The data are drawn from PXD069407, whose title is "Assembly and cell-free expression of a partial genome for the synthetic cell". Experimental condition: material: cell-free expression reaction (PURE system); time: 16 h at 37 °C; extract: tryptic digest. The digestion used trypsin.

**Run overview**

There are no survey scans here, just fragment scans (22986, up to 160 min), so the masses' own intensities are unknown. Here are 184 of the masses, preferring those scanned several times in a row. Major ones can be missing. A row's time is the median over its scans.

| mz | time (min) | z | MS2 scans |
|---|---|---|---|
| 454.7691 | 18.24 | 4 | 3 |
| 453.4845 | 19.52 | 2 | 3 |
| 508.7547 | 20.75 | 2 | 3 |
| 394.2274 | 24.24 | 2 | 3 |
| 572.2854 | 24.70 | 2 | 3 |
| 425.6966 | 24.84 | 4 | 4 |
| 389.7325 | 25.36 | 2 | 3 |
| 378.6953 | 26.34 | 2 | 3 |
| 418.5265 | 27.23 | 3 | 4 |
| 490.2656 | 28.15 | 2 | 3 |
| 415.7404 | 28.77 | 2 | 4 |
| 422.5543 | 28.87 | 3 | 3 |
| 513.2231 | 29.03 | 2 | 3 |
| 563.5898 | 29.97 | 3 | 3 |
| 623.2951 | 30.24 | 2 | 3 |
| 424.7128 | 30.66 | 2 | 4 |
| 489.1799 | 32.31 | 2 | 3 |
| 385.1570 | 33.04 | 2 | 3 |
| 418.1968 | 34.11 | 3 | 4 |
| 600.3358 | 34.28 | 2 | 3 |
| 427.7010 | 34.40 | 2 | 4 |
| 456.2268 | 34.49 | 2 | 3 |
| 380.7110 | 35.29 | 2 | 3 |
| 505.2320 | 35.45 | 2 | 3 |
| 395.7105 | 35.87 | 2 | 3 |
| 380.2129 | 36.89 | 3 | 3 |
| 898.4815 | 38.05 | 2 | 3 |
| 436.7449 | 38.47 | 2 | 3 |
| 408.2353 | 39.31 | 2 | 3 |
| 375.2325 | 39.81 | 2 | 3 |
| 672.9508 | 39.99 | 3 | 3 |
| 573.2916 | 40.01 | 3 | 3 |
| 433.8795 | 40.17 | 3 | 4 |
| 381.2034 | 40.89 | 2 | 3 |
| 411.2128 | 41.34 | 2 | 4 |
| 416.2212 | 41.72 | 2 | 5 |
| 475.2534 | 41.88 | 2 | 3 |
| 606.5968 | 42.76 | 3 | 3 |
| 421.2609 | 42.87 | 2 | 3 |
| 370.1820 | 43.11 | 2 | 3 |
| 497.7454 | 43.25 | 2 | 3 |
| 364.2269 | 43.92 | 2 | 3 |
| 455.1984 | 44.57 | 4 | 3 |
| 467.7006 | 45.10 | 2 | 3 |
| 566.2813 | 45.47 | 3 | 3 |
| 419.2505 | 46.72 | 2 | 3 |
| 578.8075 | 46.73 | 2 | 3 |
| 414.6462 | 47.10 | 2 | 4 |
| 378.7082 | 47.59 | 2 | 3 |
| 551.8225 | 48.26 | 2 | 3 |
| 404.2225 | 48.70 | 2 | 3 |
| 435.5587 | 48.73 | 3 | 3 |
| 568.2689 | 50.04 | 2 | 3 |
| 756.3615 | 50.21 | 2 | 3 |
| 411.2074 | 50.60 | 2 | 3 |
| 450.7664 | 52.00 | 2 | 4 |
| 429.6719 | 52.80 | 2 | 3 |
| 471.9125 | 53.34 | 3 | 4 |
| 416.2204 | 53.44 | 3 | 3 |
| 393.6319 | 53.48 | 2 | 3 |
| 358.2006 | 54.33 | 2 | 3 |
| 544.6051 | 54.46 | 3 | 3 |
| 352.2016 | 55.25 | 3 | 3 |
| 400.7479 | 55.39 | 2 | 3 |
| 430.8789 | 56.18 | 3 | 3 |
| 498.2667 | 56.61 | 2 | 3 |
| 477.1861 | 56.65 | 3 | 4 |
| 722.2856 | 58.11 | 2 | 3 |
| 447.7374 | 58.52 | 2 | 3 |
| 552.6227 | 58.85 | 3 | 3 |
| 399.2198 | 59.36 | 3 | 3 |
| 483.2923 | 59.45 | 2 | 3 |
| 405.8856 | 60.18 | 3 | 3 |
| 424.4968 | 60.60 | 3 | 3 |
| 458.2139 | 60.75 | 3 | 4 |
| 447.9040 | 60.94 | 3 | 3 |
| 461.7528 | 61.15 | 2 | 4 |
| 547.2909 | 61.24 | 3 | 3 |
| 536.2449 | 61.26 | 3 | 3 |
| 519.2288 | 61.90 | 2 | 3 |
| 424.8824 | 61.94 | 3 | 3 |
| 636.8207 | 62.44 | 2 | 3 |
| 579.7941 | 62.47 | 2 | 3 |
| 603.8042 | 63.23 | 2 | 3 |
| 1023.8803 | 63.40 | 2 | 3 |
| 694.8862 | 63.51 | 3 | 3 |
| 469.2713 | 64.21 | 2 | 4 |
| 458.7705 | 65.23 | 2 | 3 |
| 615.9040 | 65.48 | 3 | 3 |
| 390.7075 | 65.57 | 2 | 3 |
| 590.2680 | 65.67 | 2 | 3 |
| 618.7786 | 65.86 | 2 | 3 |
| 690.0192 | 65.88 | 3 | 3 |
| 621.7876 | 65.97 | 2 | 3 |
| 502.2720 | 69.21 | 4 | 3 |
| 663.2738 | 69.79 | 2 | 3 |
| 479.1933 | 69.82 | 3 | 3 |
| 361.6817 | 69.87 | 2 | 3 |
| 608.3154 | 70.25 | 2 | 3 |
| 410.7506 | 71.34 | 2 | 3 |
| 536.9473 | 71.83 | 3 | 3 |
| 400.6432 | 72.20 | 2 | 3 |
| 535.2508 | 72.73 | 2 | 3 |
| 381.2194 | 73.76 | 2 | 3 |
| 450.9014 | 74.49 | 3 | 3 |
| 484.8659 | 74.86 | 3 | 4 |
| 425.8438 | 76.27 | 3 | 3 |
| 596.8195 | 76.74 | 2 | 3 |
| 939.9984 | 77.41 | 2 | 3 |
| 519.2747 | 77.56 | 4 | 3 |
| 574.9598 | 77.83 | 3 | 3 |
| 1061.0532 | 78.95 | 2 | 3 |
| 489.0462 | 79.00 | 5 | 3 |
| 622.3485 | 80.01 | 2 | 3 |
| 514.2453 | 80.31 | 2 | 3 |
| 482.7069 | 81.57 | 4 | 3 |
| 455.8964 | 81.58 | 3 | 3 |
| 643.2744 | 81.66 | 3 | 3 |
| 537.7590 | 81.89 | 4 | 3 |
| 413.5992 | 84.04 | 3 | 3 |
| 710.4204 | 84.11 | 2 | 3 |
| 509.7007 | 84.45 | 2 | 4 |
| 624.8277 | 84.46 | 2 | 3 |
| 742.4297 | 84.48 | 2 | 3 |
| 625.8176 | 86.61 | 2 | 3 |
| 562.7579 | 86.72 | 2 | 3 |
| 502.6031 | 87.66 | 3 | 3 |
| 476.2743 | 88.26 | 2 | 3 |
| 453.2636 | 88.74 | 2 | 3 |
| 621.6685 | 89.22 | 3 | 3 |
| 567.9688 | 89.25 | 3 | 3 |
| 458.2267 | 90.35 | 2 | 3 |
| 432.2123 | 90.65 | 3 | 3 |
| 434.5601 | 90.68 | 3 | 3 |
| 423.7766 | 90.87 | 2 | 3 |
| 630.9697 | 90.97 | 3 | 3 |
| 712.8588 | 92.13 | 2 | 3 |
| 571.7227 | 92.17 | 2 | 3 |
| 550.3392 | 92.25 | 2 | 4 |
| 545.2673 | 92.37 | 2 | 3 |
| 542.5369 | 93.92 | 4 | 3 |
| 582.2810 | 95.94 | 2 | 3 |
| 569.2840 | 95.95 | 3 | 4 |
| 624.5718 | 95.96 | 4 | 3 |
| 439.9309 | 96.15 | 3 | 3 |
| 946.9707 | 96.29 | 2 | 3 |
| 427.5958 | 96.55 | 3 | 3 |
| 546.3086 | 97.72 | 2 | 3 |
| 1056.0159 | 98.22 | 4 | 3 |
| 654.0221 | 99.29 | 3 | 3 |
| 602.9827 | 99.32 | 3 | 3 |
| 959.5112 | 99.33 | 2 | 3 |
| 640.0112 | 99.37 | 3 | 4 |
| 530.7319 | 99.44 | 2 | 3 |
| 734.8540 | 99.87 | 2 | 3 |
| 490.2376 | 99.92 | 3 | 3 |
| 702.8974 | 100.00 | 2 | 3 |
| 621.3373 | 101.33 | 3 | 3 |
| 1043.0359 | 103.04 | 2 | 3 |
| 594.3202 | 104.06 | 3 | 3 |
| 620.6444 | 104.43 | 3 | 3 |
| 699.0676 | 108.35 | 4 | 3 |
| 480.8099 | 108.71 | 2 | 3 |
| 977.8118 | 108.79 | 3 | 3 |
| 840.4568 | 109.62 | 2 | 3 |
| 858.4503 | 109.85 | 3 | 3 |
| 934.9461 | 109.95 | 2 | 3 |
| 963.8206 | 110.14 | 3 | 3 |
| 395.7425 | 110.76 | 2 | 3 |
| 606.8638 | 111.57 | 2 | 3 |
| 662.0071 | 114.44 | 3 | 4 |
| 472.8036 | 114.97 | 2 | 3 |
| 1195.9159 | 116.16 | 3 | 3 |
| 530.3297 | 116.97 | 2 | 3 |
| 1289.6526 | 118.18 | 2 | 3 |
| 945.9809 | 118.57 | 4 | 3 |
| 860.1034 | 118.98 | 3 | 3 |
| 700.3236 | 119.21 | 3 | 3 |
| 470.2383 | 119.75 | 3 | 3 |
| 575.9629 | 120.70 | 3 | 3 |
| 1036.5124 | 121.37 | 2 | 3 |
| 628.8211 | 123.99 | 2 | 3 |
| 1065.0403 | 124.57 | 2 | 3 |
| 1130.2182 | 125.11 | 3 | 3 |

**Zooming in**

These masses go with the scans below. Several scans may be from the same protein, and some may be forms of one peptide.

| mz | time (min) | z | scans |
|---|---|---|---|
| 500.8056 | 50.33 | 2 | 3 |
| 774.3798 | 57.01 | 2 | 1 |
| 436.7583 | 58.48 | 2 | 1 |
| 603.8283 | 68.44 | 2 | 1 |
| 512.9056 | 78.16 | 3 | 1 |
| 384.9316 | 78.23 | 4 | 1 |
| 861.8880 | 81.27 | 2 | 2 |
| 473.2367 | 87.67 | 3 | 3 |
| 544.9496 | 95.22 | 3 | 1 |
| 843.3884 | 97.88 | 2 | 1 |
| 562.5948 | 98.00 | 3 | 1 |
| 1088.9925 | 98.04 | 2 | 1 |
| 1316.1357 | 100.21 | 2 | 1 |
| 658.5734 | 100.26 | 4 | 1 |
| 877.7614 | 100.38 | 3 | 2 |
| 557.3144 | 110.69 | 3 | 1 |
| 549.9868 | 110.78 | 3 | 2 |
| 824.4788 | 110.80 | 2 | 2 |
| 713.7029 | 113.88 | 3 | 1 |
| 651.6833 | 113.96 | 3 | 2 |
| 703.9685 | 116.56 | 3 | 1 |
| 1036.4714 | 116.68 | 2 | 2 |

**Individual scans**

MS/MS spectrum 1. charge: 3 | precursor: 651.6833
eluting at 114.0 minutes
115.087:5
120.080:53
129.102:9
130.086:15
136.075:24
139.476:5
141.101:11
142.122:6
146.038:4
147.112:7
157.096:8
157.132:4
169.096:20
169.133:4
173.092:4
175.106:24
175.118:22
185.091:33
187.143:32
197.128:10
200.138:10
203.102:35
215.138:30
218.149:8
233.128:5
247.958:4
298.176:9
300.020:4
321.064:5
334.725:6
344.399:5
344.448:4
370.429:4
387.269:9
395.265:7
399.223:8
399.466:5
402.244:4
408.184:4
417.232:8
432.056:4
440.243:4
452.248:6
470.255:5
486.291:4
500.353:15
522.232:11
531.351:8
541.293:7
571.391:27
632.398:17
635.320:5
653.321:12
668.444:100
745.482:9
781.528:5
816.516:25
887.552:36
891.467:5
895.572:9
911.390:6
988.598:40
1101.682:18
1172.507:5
Peptide candidates:
1. LTIC[+119.0041]TPYFNLPAILVR	moderate, 80%
2. something else	very low, 20%
Explained peaks: 175.118 is y1; 387.269 is y3; 500.353 is y4; 571.391 is y5; 668.444 is y6; 334.725 is y6^2; 781.528 is y7; 895.572 is y8; 215.138 is b2; 911.390 is b7; 1172.507 is b9; 197.128 is b2-18; 187.143 is a2; 141.101 is int. PA-28; 169.096 is int. PA; 395.265 is int. LPAI; 522.232 is int. PYFN; 635.320 is int. PYFNL; 120.080 is F immonium; 136.075 is Y immonium

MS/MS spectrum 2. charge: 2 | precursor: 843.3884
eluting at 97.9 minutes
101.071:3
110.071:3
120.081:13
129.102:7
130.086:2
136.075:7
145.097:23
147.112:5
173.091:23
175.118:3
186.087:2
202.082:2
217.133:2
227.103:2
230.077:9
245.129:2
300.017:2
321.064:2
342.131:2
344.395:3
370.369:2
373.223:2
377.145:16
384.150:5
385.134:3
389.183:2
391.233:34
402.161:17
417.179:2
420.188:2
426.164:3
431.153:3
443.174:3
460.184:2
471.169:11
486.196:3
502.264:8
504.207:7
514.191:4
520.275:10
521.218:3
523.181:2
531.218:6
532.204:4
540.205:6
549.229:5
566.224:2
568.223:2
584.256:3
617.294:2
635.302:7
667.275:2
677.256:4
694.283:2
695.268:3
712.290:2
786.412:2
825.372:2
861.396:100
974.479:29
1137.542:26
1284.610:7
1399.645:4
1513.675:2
Peptide candidates:
1. TANDFYIPEDEPFK	very high, 99%
Explained peaks: 147.112 is y1; 391.233 is y3; 520.275 is y4; 635.302 is y5; 861.396 is y7; 974.479 is y8; 1137.542 is y9; 1284.610 is y10; 1399.645 is y11; 1513.675 is y12; 173.091 is b2; 402.161 is b4; 549.229 is b5; 712.290 is b6; 825.372 is b7; 129.102 is y1-18; 130.086 is y1-17; 373.223 is y3-18; 502.264 is y4-18; 617.294 is y5-18; 384.150 is b4-18; 385.134 is b4-17; 531.218 is b5-18; 532.204 is b5-17; 694.283 is b6-18; 695.268 is b6-17; 145.097 is a2; 186.087 is int. AN; 202.082 is int. ND-28; 217.133 is int. PF-28; 227.103 is int. PE; 230.077 is int. ND; 245.129 is int. PF; 342.131 is int. PED; 377.145 is int. NDF; 426.164 is int. DFY; 471.169 is int. PEDE; 540.205 is int. NDFY; 568.223 is int. PEDEP; 120.081 is F immonium; 136.075 is Y immonium

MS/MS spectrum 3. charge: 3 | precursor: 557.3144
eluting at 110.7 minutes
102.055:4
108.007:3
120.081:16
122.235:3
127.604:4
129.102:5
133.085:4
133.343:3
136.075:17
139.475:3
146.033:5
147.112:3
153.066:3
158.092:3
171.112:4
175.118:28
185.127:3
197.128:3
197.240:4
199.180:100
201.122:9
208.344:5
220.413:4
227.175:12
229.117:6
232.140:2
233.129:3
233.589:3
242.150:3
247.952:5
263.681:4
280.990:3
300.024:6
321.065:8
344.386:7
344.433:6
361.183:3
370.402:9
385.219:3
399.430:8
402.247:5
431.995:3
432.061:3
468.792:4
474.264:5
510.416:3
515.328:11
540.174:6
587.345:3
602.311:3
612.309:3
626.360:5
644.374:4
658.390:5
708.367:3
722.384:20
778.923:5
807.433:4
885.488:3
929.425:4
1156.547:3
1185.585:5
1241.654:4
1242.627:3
Peptide candidates: unidentified

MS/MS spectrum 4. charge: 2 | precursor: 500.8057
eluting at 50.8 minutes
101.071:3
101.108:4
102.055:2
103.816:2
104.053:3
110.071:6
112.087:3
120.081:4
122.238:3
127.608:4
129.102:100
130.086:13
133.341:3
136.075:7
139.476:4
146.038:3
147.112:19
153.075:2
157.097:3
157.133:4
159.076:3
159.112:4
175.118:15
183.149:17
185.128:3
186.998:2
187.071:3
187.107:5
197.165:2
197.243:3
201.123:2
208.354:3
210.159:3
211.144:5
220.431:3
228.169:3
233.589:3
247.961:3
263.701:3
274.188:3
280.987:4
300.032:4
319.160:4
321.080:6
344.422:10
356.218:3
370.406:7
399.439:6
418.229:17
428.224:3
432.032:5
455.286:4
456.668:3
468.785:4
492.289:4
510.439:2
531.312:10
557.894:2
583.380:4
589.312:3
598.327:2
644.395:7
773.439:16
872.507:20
Peptide candidates:
1. KVEIIVGDK	very high, 99%
Explained peaks: 147.112 is y1; 319.160 is y3; 418.229 is y4; 531.312 is y5; 644.395 is y6; 773.439 is y7; 872.507 is y8; 228.169 is b2; 583.380 is b5; 129.102 is y1-18; 130.086 is y1-17; 210.159 is b2-18; 211.144 is b2-17; 101.108 is a1; 492.289 is precursor-17^2; 356.218 is int. EII; 455.286 is int. VEII; 102.055 is E immonium

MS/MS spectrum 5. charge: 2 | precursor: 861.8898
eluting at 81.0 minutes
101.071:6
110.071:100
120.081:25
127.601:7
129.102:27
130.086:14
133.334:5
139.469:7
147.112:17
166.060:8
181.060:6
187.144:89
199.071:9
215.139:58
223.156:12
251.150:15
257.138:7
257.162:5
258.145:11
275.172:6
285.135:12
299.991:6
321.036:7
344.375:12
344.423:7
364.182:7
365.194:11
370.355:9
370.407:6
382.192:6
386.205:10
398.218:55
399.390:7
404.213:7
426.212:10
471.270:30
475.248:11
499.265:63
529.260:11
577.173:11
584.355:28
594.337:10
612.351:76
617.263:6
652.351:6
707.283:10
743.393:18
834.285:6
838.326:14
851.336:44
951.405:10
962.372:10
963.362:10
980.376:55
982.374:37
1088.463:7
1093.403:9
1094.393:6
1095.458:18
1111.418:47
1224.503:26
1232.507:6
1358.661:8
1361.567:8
Peptide candidates:
1. TIFHLMPC[+305.0682]AEQK	high, 90%
Explained peaks: 147.112 is y1; 275.172 is y2; 404.213 is y3; 475.248 is y4; 980.376 is y6; 1111.418 is y7; 1224.503 is y8; 1361.567 is y9; 215.139 is b2; 499.265 is b4; 612.351 is b5; 743.393 is b6; 129.102 is y1-18; 130.086 is y1-17; 257.162 is y2-18; 258.145 is y2-17; 386.205 is y3-18; 962.372 is y6-18; 963.362 is y6-17; 1093.403 is y7-18; 1094.393 is y7-17; 594.337 is b5-18; 187.144 is a2; 471.270 is a4; 584.355 is a5; 223.156 is int. HL-28; 251.150 is int. HL; 257.138 is int. FH-28; 285.135 is int. FH; 382.192 is int. HLM; 398.218 is int. IFH; 529.260 is int. FHLM; 577.173 is int. PC[+305.0682]A; 101.071 is Q immonium; 110.071 is H immonium; 120.081 is F immonium

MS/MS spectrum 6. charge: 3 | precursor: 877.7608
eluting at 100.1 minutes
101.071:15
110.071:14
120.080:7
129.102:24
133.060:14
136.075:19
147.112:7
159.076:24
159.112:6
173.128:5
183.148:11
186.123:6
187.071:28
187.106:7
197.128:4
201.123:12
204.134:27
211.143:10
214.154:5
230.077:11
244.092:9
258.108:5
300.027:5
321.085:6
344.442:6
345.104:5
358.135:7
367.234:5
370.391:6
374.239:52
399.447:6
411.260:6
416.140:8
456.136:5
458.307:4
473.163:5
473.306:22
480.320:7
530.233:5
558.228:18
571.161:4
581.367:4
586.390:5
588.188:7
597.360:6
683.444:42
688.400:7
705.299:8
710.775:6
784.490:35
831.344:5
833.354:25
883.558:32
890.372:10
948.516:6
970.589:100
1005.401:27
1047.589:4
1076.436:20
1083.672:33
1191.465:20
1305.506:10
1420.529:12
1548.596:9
Peptide candidates:
1. DAAYHFQGDADNDQLSVTPLVGLGK	very high, 99%
Explained peaks: 147.112 is y1; 204.134 is y2; 159.112 is y3^2; 374.239 is y4; 473.306 is y5; 586.390 is y6; 683.444 is y7; 784.490 is y8; 883.558 is y9; 970.589 is y10; 1083.672 is y11; 187.071 is b2; 258.108 is b3; 558.228 is b5; 705.299 is b6; 833.354 is b7; 890.372 is b8; 1005.401 is b9; 1076.436 is b10; 1191.465 is b11; 1305.506 is b12; 1420.529 is b13; 710.775 is b13^2; 1548.596 is b14; 831.344 is b15^2; 129.102 is y1-18; 186.123 is y2-18; 187.106 is y2-17; 597.360 is y12-18^2; 159.076 is a2; 530.233 is a5; 173.128 is int. LS-28; 183.148 is int. PL-28; 201.123 is int. LS; 211.143 is int. PL; 230.077 is int. DN; 244.092 is int. DQ; 345.104 is int. DND; 358.135 is int. NDQ; 367.234 is int. PLVG; 411.260 is int. VTPL; 416.140 is int. DADN; 473.163 is int. DNDQ; 101.071 is Q immonium; 110.071 is H immonium; 120.080 is F immonium; 136.075 is Y immonium

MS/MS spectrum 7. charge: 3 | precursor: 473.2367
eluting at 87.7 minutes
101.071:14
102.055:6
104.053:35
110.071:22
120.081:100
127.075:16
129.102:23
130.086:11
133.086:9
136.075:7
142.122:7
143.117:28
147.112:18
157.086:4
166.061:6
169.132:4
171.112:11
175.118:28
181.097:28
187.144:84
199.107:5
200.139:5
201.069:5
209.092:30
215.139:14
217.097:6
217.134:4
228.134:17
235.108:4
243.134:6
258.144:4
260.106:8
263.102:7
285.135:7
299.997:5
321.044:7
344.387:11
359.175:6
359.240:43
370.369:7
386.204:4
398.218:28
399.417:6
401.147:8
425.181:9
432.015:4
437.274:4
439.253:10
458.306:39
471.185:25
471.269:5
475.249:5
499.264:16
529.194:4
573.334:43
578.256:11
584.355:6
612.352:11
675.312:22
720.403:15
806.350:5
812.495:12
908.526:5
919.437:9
Against scan 5, this peptide measures about 305.08 Da lighter. The peaks in common include that scan's b2, b4, b5, y1 and y4. Shifted by that mass: that scan's y6 to 675.312, y7 to 806.350, y8 to 919.437.
Peptide candidates:
1. TIFHLMPCAEQK	very high, 99%
Explained peaks: 147.112 is y1; 475.249 is y4; 578.256 is y5; 675.312 is y6; 806.350 is y7; 919.437 is y8; 215.139 is b2; 499.264 is b4; 612.352 is b5; 129.102 is y1-18; 130.086 is y1-17; 258.144 is y2-17; 386.204 is y3-18; 187.144 is a2; 471.269 is a4; 584.355 is a5; 398.218 is int. IFH; 401.147 is int. PCAE; 101.071 is Q immonium; 102.055 is E immonium; 104.053 is M immonium; 110.071 is H immonium; 120.081 is F immonium

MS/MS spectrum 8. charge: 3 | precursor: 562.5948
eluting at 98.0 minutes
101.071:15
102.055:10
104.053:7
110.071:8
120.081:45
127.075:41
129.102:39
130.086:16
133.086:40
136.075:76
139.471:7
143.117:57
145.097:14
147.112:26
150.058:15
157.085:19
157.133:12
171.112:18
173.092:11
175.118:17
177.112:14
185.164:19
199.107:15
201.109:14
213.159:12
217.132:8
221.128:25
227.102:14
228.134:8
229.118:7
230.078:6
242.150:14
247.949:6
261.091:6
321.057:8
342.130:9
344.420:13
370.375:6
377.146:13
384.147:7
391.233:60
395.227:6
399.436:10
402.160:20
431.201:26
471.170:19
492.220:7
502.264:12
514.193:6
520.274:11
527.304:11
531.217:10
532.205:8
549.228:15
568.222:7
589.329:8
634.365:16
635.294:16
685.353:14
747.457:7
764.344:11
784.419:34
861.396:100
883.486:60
Same neutral mass as scan 2, in a different charge state and at about the same time. Shared peaks include scan 2's b2, b4, b5, y1, y3, y4 and y7.
Peptide candidates:
1. TANDFYIPEDEPFK	very high, 99%
Explained peaks: 147.112 is y1; 391.233 is y3; 520.274 is y4; 764.344 is y6; 861.396 is y7; 431.201 is y7^2; 173.092 is b2; 402.160 is b4; 549.228 is b5; 129.102 is y1-18; 130.086 is y1-17; 502.264 is y4-18; 384.147 is b4-18; 531.217 is b5-18; 532.205 is b5-17; 145.097 is a2; 199.107 is int. PE-28; 227.102 is int. PE; 230.078 is int. ND; 342.130 is int. PED; 377.146 is int. NDF; 471.170 is int. PEDE; 568.222 is int. PEDEP; 102.055 is E immonium; 120.081 is F immonium; 136.075 is Y immonium

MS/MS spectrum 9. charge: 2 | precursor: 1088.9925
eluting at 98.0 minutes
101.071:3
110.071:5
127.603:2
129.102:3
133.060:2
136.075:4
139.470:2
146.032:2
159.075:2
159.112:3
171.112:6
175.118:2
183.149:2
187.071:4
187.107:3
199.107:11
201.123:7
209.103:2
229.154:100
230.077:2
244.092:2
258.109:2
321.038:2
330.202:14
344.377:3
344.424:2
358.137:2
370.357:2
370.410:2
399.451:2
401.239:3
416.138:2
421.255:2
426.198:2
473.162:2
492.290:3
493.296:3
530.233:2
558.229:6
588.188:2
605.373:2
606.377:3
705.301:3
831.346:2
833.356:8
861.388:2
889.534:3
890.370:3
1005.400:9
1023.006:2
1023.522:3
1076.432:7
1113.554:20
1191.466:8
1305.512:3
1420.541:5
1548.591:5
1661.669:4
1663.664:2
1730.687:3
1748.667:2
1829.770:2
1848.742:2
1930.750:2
Relative to scan 6, this peptide measures about 454.29 Da lighter. Shared peaks include that scan's b8, b9, b10, b11, b12, b13, b14 and b15^2. Shifted by that mass: scan 6's y7 to 229.154 (y2 here), y8 to 330.202 (y3 here).
Peptide candidates:
1. DAAYHFQGDADNDQLSVTPL	very high, 99%
Explained peaks: 229.154 is y2; 330.202 is y3; 187.071 is b2; 258.109 is b3; 558.229 is b5; 705.301 is b6; 833.356 is b7; 890.370 is b8; 1005.400 is b9; 1076.432 is b10; 1191.466 is b11; 1305.512 is b12; 1420.541 is b13; 1548.591 is b14; 1661.669 is b15; 831.346 is b15^2; 1730.687 is b16-18; 1829.770 is b17-18; 159.075 is a2; 530.233 is a5; 159.112 is int. SV-28; 171.112 is int. TP-28; 187.107 is int. SV; 199.107 is int. TP; 201.123 is int. LS; 230.077 is int. DN; 244.092 is int. DQ; 358.137 is int. NDQ; 401.239 is int. LSVT; 416.138 is int. DADN; 473.162 is int. DNDQ; 101.071 is Q immonium; 110.071 is H immonium; 136.075 is Y immonium

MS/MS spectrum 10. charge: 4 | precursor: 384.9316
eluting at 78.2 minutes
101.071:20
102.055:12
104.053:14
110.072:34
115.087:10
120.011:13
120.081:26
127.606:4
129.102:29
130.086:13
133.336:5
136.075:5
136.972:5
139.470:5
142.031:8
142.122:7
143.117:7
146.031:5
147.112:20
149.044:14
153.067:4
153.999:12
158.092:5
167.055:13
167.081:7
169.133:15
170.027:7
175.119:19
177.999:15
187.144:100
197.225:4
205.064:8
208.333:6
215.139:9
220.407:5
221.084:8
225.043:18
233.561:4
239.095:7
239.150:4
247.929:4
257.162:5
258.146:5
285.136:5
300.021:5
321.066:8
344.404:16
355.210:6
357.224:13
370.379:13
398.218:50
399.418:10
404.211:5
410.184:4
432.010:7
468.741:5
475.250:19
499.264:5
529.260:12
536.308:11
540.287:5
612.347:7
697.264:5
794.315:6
Against scan 7, this peptide measures about 119.01 Da heavier. The peaks in common include scan 7's b2, b4, b5, y1 and y4. Shifted by that mass: scan 7's y5 to 697.264, y6 to 794.315.
Peptide candidates:
1. TIFHLMPC[+119.0041]AEQK	high, 90%
Explained peaks: 147.112 is y1; 404.211 is y3; 475.250 is y4; 697.264 is y5; 794.315 is y6; 215.139 is b2; 499.264 is b4; 612.347 is b5; 129.102 is y1-18; 130.086 is y1-17; 257.162 is y2-18; 258.146 is y2-17; 187.144 is a2; 398.218 is int. IFH; 529.260 is int. FHLM; 101.071 is Q immonium; 102.055 is E immonium; 104.053 is M immonium; 110.072 is H immonium; 120.081 is F immonium

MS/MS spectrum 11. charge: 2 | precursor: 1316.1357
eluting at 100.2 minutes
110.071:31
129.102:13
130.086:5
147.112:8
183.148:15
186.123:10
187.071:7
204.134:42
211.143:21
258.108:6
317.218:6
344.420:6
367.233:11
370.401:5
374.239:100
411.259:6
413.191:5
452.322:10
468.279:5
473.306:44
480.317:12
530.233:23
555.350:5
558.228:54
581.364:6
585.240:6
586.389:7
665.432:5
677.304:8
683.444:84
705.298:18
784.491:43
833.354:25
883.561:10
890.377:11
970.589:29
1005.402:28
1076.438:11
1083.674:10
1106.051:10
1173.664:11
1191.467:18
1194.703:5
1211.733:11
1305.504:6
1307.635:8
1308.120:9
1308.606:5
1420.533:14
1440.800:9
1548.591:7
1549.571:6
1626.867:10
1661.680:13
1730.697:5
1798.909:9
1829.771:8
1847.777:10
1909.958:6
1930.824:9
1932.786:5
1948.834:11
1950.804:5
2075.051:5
Same neutral mass as scan 6, in a different charge state and at about the same time. The peaks in common include that scan's y4, y5, y6, y7, y8, y9, y10 and y11.
Peptide candidates:
1. DAAYHFQGDADNDQLSVTPLVGLGK	very high, 99%
Explained peaks: 147.112 is y1; 204.134 is y2; 317.218 is y3; 374.239 is y4; 473.306 is y5; 586.389 is y6; 683.444 is y7; 784.491 is y8; 883.561 is y9; 970.589 is y10; 1083.674 is y11; 1211.733 is y12; 1440.800 is y14; 1626.867 is y16; 1798.909 is y18; 1106.051 is y21^2; 187.071 is b2; 258.108 is b3; 558.228 is b5; 705.298 is b6; 833.354 is b7; 890.377 is b8; 1005.402 is b9; 1076.438 is b10; 1191.467 is b11; 1305.504 is b12; 1420.533 is b13; 1548.591 is b14; 1661.680 is b15; 1847.777 is b17; 1948.834 is b18; 129.102 is y1-18; 130.086 is y1-17; 186.123 is y2-18; 1194.703 is y12-17; 1909.958 is y19-17; 1730.697 is b16-18; 1829.771 is b17-18; 1930.824 is b18-18; 530.233 is a5; 677.304 is a6; 183.148 is int. PL-28; 211.143 is int. PL; 367.233 is int. PLVG; 411.259 is int. VTPL; 413.191 is int. HFQ; 480.317 is int. PLVGL; 110.071 is H immonium

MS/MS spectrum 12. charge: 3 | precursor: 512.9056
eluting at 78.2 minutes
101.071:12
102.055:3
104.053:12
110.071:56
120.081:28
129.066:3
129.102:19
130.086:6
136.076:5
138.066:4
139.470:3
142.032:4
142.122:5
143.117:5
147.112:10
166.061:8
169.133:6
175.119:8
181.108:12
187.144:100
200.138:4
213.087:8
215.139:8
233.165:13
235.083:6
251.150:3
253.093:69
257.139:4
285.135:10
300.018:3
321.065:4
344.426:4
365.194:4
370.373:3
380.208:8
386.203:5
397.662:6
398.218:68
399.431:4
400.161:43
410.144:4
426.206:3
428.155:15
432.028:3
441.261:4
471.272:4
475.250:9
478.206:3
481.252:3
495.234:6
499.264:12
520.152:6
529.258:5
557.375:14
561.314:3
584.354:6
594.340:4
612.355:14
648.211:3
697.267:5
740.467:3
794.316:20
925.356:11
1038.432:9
Same neutral mass as scan 10, in a different charge state and at about the same time. The peaks in common include scan 10's b2, b4, b5, y1, y4, y5 and y6.
Peptide candidates:
1. TIFHLMPC[+119.0041]AEQK	high, 90%
Explained peaks: 147.112 is y1; 475.250 is y4; 697.267 is y5; 794.316 is y6; 397.662 is y6^2; 925.356 is y7; 1038.432 is y8; 215.139 is b2; 499.264 is b4; 612.355 is b5; 129.102 is y1-18; 130.086 is y1-17; 386.203 is y3-18; 481.252 is b4-18; 594.340 is b5-18; 187.144 is a2; 471.272 is a4; 584.354 is a5; 251.150 is int. HL; 257.139 is int. FH-28; 285.135 is int. FH; 398.218 is int. IFH; 520.152 is int. PC[+119.0041]AE; 529.258 is int. FHLM; 648.211 is int. PC[+119.0041]AEQ; 101.071 is Q immonium; 102.055 is E immonium; 104.053 is M immonium; 110.071 is H immonium; 120.081 is F immonium

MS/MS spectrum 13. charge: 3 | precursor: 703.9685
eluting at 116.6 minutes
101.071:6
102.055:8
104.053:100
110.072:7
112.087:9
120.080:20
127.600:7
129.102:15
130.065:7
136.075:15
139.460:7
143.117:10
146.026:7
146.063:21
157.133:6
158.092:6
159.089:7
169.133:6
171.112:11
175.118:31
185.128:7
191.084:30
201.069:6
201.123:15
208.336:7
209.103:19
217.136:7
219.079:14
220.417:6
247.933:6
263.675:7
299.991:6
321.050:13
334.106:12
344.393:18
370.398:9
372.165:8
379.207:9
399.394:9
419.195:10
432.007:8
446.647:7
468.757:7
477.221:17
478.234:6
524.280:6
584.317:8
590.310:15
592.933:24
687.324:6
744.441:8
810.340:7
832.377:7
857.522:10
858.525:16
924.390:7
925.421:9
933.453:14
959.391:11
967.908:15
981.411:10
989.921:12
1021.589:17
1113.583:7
Peptide candidates:
1. MSDIMFEWVTQNIMNGR plus a calcium ion in place of two protons (+37.947 Da), site not determined	low, 40%
2. something else	low, 60%
Explained peaks: 175.118 is y1; 477.221 is y4; 590.310 is y5; 933.453 is y8; 592.933 is y14^3; 989.921 is y16^2; 219.079 is b2; 334.106 is b3; 158.092 is y1-17; 687.324 is y6-17; 981.411 is y16-17^2; 201.069 is b2-18; 191.084 is a2; 101.071 is Q immonium; 104.053 is M immonium; 112.087 is R-17 immonium; 120.080 is F immonium; 159.089 is W immonium

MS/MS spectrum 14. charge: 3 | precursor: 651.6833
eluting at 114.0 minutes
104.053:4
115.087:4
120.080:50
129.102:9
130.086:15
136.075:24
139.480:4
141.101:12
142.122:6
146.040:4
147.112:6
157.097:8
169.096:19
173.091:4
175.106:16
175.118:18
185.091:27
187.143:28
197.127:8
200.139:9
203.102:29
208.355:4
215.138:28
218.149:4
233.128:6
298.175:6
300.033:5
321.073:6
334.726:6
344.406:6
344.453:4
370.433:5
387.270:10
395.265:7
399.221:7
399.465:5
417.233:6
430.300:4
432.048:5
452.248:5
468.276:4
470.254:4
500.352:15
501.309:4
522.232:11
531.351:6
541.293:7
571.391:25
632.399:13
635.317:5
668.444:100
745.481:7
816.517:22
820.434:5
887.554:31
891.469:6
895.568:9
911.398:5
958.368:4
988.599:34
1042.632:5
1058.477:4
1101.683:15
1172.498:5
Peptide candidates:
1. LTIC[+119.0041]TPYFNLPAILVR	moderate, 80%
2. something else	very low, 20%
Explained peaks: 175.118 is y1; 387.270 is y3; 500.352 is y4; 571.391 is y5; 668.444 is y6; 334.726 is y6^2; 895.568 is y8; 1042.632 is y9; 215.138 is b2; 911.398 is b7; 1058.477 is b8; 1172.498 is b9; 197.127 is b2-18; 187.143 is a2; 141.101 is int. PA-28; 169.096 is int. PA; 395.265 is int. LPAI; 522.232 is int. PYFN; 635.317 is int. PYFNL; 120.080 is F immonium; 136.075 is Y immonium

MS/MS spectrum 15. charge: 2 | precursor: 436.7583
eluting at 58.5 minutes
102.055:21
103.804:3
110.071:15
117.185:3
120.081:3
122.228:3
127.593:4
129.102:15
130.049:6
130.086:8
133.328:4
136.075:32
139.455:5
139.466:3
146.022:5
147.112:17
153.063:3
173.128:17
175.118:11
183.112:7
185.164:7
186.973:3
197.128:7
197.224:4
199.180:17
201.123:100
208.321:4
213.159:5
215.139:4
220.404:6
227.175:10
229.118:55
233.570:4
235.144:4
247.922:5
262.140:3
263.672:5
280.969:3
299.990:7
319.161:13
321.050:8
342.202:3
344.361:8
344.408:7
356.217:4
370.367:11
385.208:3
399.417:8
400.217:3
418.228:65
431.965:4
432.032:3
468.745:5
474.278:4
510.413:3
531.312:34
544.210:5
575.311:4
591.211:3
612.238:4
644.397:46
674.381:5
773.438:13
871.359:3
Relative to scan 4, this peptide measures about 128.09 Da lighter. Shared peaks include that scan's y1, y3, y4, y5, y6 and y7.
Peptide candidates:
1. VEIIVGDK	very high, 99%
Explained peaks: 147.112 is y1; 262.140 is y2; 319.161 is y3; 418.228 is y4; 531.312 is y5; 644.397 is y6; 773.438 is y7; 229.118 is b2; 342.202 is b3; 129.102 is y1-18; 130.086 is y1-17; 400.217 is y4-18; 201.123 is a2; 185.164 is int. IV-28; 199.180 is int. II-28; 213.159 is int. IV; 227.175 is int. II; 356.217 is int. EII; 385.208 is int. IVGD; 102.055 is E immonium

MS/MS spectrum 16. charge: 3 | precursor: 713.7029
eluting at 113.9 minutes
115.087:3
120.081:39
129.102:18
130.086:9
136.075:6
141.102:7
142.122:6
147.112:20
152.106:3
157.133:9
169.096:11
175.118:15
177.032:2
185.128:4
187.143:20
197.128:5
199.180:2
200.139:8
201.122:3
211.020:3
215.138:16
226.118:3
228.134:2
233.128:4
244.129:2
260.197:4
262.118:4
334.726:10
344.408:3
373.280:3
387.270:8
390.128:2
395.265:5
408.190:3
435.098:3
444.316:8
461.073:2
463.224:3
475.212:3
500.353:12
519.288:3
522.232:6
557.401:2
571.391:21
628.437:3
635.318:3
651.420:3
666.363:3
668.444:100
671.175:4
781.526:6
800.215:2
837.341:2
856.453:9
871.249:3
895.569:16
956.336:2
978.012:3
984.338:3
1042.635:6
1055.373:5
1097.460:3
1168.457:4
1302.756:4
Peptide candidates:
1. LTIC[+305.0682]TPYFNLPAILVR	high, 85%
2. something else	very low, 15%
Explained peaks: 175.118 is y1; 387.270 is y3; 500.353 is y4; 571.391 is y5; 668.444 is y6; 334.726 is y6^2; 781.526 is y7; 895.569 is y8; 1042.635 is y9; 1302.756 is y11; 215.138 is b2; 837.341 is b5; 1097.460 is b7; 651.420 is y6-17; 197.128 is b2-18; 187.143 is a2; 141.102 is int. PA-28; 157.133 is int. AI-28; 169.096 is int. PA; 185.128 is int. AI; 200.139 is int. NL-28; 228.134 is int. NL; 262.118 is int. FN; 395.265 is int. LPAI; 408.190 is int. PYF; 522.232 is int. PYFN; 635.318 is int. PYFNL; 120.081 is F immonium; 136.075 is Y immonium

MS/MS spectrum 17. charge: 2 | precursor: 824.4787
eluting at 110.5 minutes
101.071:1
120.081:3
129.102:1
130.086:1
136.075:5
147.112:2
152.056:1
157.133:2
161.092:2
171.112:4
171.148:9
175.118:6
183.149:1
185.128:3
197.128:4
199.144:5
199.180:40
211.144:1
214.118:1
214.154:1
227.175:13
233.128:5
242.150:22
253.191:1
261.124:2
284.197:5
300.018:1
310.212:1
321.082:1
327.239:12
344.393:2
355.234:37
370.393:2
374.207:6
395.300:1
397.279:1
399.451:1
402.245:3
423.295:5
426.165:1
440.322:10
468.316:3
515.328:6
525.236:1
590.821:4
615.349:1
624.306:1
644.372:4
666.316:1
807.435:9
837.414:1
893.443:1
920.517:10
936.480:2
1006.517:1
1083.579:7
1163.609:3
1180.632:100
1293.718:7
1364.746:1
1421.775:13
Peptide candidates:
1. IIGALPYLYEINLR	very high, 99%
Explained peaks: 175.118 is y1; 402.245 is y3; 515.328 is y4; 644.372 is y5; 807.435 is y6; 920.517 is y7; 1083.579 is y8; 1180.632 is y9; 590.821 is y9^2; 1293.718 is y10; 1364.746 is y11; 1421.775 is y12; 227.175 is b2; 284.197 is b3; 355.234 is b4; 468.316 is b5; 1163.609 is y9-17; 199.180 is a2; 327.239 is a4; 440.322 is a5; 157.133 is int. AL-28; 171.112 is int. IG; 183.149 is int. LP-28; 185.128 is int. AL; 211.144 is int. LP; 233.128 is int. PY-28; 242.150 is int. IGA; 261.124 is int. PY; 374.207 is int. LPY; 666.316 is int. PYLYE; 136.075 is Y immonium

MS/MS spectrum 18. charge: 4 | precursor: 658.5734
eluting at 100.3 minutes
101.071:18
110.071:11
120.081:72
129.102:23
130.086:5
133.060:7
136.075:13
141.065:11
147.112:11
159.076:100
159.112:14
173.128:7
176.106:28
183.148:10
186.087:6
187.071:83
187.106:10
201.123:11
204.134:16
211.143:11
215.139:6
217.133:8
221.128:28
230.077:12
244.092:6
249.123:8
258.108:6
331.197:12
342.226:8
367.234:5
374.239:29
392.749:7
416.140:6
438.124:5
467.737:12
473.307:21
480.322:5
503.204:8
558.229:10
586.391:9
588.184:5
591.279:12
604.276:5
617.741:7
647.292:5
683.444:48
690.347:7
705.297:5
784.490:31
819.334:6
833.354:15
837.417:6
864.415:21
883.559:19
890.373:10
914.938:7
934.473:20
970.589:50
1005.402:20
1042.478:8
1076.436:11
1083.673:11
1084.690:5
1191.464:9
The same neutral mass as scan 6, in a different charge state and at about the same time. The peaks in common include that scan's y4, y5, y6, y7, y8, y9, y10 and y11.
Peptide candidates:
1. DAAYHFQGDADNDQLSVTPLVGLGK	very high, 99%
Explained peaks: 147.112 is y1; 204.134 is y2; 159.112 is y3^2; 374.239 is y4; 473.307 is y5; 586.391 is y6; 683.444 is y7; 342.226 is y7^2; 784.490 is y8; 392.749 is y8^2; 883.559 is y9; 970.589 is y10; 1083.673 is y11; 187.071 is b2; 258.108 is b3; 558.229 is b5; 705.297 is b6; 833.354 is b7; 890.373 is b8; 1005.402 is b9; 503.204 is b9^2; 1076.436 is b10; 1191.464 is b11; 129.102 is y1-18; 130.086 is y1-17; 187.106 is y2-17; 159.076 is a2; 173.128 is int. LS-28; 183.148 is int. PL-28; 186.087 is int. QG; 201.123 is int. LS; 211.143 is int. PL; 230.077 is int. DN; 244.092 is int. DQ; 367.234 is int. PLVG; 416.140 is int. DADN; 101.071 is Q immonium; 110.071 is H immonium; 120.081 is F immonium; 136.075 is Y immonium

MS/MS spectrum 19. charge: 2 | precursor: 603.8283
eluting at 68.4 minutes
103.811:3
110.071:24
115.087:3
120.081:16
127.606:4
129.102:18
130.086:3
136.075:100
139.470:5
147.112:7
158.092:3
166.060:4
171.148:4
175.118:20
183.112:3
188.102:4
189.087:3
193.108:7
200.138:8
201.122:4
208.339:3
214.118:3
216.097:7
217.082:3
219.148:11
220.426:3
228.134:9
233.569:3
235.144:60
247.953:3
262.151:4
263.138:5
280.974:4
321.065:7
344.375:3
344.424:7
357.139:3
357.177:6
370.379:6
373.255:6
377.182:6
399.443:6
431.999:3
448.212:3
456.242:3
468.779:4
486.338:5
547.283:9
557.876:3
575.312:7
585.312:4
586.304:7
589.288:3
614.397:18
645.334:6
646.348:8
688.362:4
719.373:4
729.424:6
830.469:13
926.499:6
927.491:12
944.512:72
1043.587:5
Peptide candidates:
1. YVNTDQLVVR	very high, 99%
Explained peaks: 175.118 is y1; 373.255 is y3; 486.338 is y4; 614.397 is y5; 729.424 is y6; 830.469 is y7; 944.512 is y8; 1043.587 is y9; 263.138 is b2; 377.182 is b3; 158.092 is y1-17; 926.499 is y8-18; 927.491 is y8-17; 235.144 is a2; 188.102 is int. NT-28; 189.087 is int. TD-28; 214.118 is int. VN; 216.097 is int. NT; 217.082 is int. TD; 357.177 is int. DQL; 456.242 is int. DQLV; 136.075 is Y immonium

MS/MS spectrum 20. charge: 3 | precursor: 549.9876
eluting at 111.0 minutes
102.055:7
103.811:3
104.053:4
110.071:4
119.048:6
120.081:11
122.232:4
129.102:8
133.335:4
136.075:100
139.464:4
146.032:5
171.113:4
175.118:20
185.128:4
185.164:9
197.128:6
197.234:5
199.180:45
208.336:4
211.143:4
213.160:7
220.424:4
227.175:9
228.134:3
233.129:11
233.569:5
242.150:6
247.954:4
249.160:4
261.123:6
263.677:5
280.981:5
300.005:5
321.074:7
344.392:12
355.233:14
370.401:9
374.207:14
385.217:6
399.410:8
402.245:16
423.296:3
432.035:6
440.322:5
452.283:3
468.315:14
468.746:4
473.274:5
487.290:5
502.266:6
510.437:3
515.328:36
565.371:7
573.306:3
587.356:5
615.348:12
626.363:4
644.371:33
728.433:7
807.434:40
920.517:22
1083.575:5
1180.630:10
Same neutral mass as scan 17, at another charge and at about the same time. Shared peaks include scan 17's y1, y3, y4, y5, y6, y7, y8 and y9.
Peptide candidates:
1. IIGALPYLYEINLR	very high, 99%
Explained peaks: 175.118 is y1; 402.245 is y3; 515.328 is y4; 644.371 is y5; 807.434 is y6; 920.517 is y7; 1083.575 is y8; 1180.630 is y9; 227.175 is b2; 355.233 is b4; 468.315 is b5; 565.371 is b6; 728.433 is b7; 385.217 is y3-17; 626.363 is y5-18; 199.180 is a2; 440.322 is a5; 171.113 is int. IG; 185.128 is int. AL; 211.143 is int. LP; 228.134 is int. IN; 233.129 is int. PY-28; 242.150 is int. IGA; 261.123 is int. PY; 374.207 is int. LPY; 487.290 is int. LPYL; 102.055 is E immonium; 136.075 is Y immonium

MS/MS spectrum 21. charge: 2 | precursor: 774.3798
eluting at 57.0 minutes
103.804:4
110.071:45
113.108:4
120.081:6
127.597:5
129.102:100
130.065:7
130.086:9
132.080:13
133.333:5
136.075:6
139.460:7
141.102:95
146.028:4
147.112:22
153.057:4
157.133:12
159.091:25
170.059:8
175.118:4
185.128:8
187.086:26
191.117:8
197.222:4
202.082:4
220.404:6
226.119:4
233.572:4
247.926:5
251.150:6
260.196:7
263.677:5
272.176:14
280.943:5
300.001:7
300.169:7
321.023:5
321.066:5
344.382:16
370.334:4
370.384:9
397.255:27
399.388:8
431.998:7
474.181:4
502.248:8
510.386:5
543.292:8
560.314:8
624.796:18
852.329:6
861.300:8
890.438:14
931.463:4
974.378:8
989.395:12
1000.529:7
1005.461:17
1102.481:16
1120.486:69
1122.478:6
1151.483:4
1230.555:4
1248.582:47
Peptide candidates:
1. LWKDDDNTYHLK	very high, 98%
Explained peaks: 147.112 is y1; 260.196 is y2; 397.255 is y3; 560.314 is y4; 890.438 is y7; 1005.461 is y8; 1120.486 is y9; 1248.582 is y10; 624.796 is y10^2; 300.169 is b2; 543.292 is b4; 1151.483 is b9; 129.102 is y1-18; 130.086 is y1-17; 1102.481 is y9-18; 1230.555 is y10-18; 272.176 is a2; 251.150 is int. HL; 474.181 is int. KDDD; 110.071 is H immonium; 136.075 is Y immonium; 159.091 is W immonium

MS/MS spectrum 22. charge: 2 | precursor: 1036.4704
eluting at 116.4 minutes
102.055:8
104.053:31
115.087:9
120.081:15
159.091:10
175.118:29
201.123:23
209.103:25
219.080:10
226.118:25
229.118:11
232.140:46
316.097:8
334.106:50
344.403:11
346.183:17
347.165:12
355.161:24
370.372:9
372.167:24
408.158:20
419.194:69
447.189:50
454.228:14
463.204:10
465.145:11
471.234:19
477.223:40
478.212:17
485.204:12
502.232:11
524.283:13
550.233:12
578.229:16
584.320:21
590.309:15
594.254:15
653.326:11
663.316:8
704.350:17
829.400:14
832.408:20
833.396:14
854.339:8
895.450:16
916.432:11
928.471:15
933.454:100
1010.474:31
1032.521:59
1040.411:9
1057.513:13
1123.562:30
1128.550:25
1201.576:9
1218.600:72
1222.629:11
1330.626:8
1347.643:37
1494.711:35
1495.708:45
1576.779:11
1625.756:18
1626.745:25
Peptide candidates:
1. MSDIMFEWVTQNIMNGR	very high, 99%
Explained peaks: 175.118 is y1; 232.140 is y2; 346.183 is y3; 477.223 is y4; 590.309 is y5; 704.350 is y6; 832.408 is y7; 933.454 is y8; 1032.521 is y9; 1218.600 is y10; 1347.643 is y11; 1494.711 is y12; 1625.756 is y13; 219.080 is b2; 334.106 is b3; 447.189 is b4; 578.229 is b5; 854.339 is b7; 1040.411 is b8; 916.432 is y8-17; 1201.576 is y10-17; 1330.626 is y11-17; 316.097 is b3-18; 419.194 is a4; 550.233 is a5; 201.123 is int. VT; 229.118 is int. DI; 408.158 is int. MFE; 102.055 is E immonium; 104.053 is M immonium; 120.081 is F immonium; 159.091 is W immonium; 1495.708 is y12 iso1

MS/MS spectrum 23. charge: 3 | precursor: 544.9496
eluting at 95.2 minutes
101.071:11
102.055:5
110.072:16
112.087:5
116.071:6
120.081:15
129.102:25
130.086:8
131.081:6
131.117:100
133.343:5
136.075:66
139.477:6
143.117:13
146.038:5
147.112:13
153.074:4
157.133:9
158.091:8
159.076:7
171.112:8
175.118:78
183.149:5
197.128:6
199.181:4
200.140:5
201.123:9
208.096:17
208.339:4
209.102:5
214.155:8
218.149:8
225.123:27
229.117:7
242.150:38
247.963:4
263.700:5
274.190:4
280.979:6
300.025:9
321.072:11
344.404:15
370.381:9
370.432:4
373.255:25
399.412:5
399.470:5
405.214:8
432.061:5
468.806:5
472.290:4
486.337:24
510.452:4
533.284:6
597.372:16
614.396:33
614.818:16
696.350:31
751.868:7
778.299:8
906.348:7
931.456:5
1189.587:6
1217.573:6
Against scan 19, the neutral mass is about 426.18 Da heavier. Shared peaks include scan 19's y1, y3, y4 and y5.
Peptide candidates:
1. LQYYVNTDQLVVR, carrying a sodium ion in place of a proton (+21.982 Da) at an undetermined site	high, 90%
Explained peaks: 175.118 is y1; 274.190 is y2; 373.255 is y3; 486.337 is y4; 614.396 is y5; 533.284 is y9^2; 614.818 is y10^2; 696.350 is y11^2; 242.150 is b2; 405.214 is b3; 158.091 is y1-17; 597.372 is y5-17; 751.868 is y12-17^2; 225.123 is b2-17; 214.155 is a2; 101.071 is Q immonium; 112.087 is R-17 immonium; 136.075 is Y immonium

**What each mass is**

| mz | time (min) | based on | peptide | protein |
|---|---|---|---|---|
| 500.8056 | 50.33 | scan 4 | KVEIIVGDK | pssA |
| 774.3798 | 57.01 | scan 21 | LWKDDDNTYHLK | pssA |
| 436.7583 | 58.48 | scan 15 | VEIIVGDK | pssA |
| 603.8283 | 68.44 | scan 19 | YVNTDQLVVR | pssA |
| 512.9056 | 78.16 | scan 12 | TIFHLMPC[+119.0041]AEQK | pssA |
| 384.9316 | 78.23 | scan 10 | TIFHLMPC[+119.0041]AEQK | pssA |
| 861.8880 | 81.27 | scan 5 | TIFHLMPC[+305.0682]AEQK | pssA |
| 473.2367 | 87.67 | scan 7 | TIFHLMPCAEQK | pssA |
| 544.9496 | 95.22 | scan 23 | LQYYVNTDQLVVR + a sodium ion in place of a proton (+21.982 Da) (site open) | pssA |
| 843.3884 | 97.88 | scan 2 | TANDFYIPEDEPFK | pssA |
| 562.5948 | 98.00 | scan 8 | TANDFYIPEDEPFK | pssA |
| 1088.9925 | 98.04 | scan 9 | DAAYHFQGDADNDQLSVTPL | pssA |
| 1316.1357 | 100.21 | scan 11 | DAAYHFQGDADNDQLSVTPLVGLGK | pssA |
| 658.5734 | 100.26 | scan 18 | DAAYHFQGDADNDQLSVTPLVGLGK | pssA |
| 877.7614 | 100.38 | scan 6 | DAAYHFQGDADNDQLSVTPLVGLGK | pssA |
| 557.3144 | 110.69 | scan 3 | unlabelled | - |
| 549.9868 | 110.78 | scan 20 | IIGALPYLYEINLR | pssA |
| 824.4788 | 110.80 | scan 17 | IIGALPYLYEINLR | pssA |
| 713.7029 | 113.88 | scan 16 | LTIC[+305.0682]TPYFNLPAILVR | pssA |
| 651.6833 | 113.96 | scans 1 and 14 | LTIC[+119.0041]TPYFNLPAILVR (uncertain) | pssA, if the peptide is right |
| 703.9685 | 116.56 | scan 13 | MSDIMFEWVTQNIMNGR and a calcium ion in place of two protons (+37.947 Da), position not fixed by the fragments (only a guess) | pssA, if the peptide is right |
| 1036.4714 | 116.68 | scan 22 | MSDIMFEWVTQNIMNGR | pssA |

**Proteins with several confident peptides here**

- Scans 2, 4, 5, 6, 7, 8, 9, 10, 11, 12, 15, 16, 17, 18, 19, 20, 21, 22 and 23: 12 peptides of CDP-diacylglycerol--serine O-phosphatidyltransferase PssA (pssA, P23830, Escherichia coli). These scans cover residues 179-195, 224-248, 255-282, 293-329 and 335-359 of its 451 residues. Scans 1, 13 and 14 may belong here too.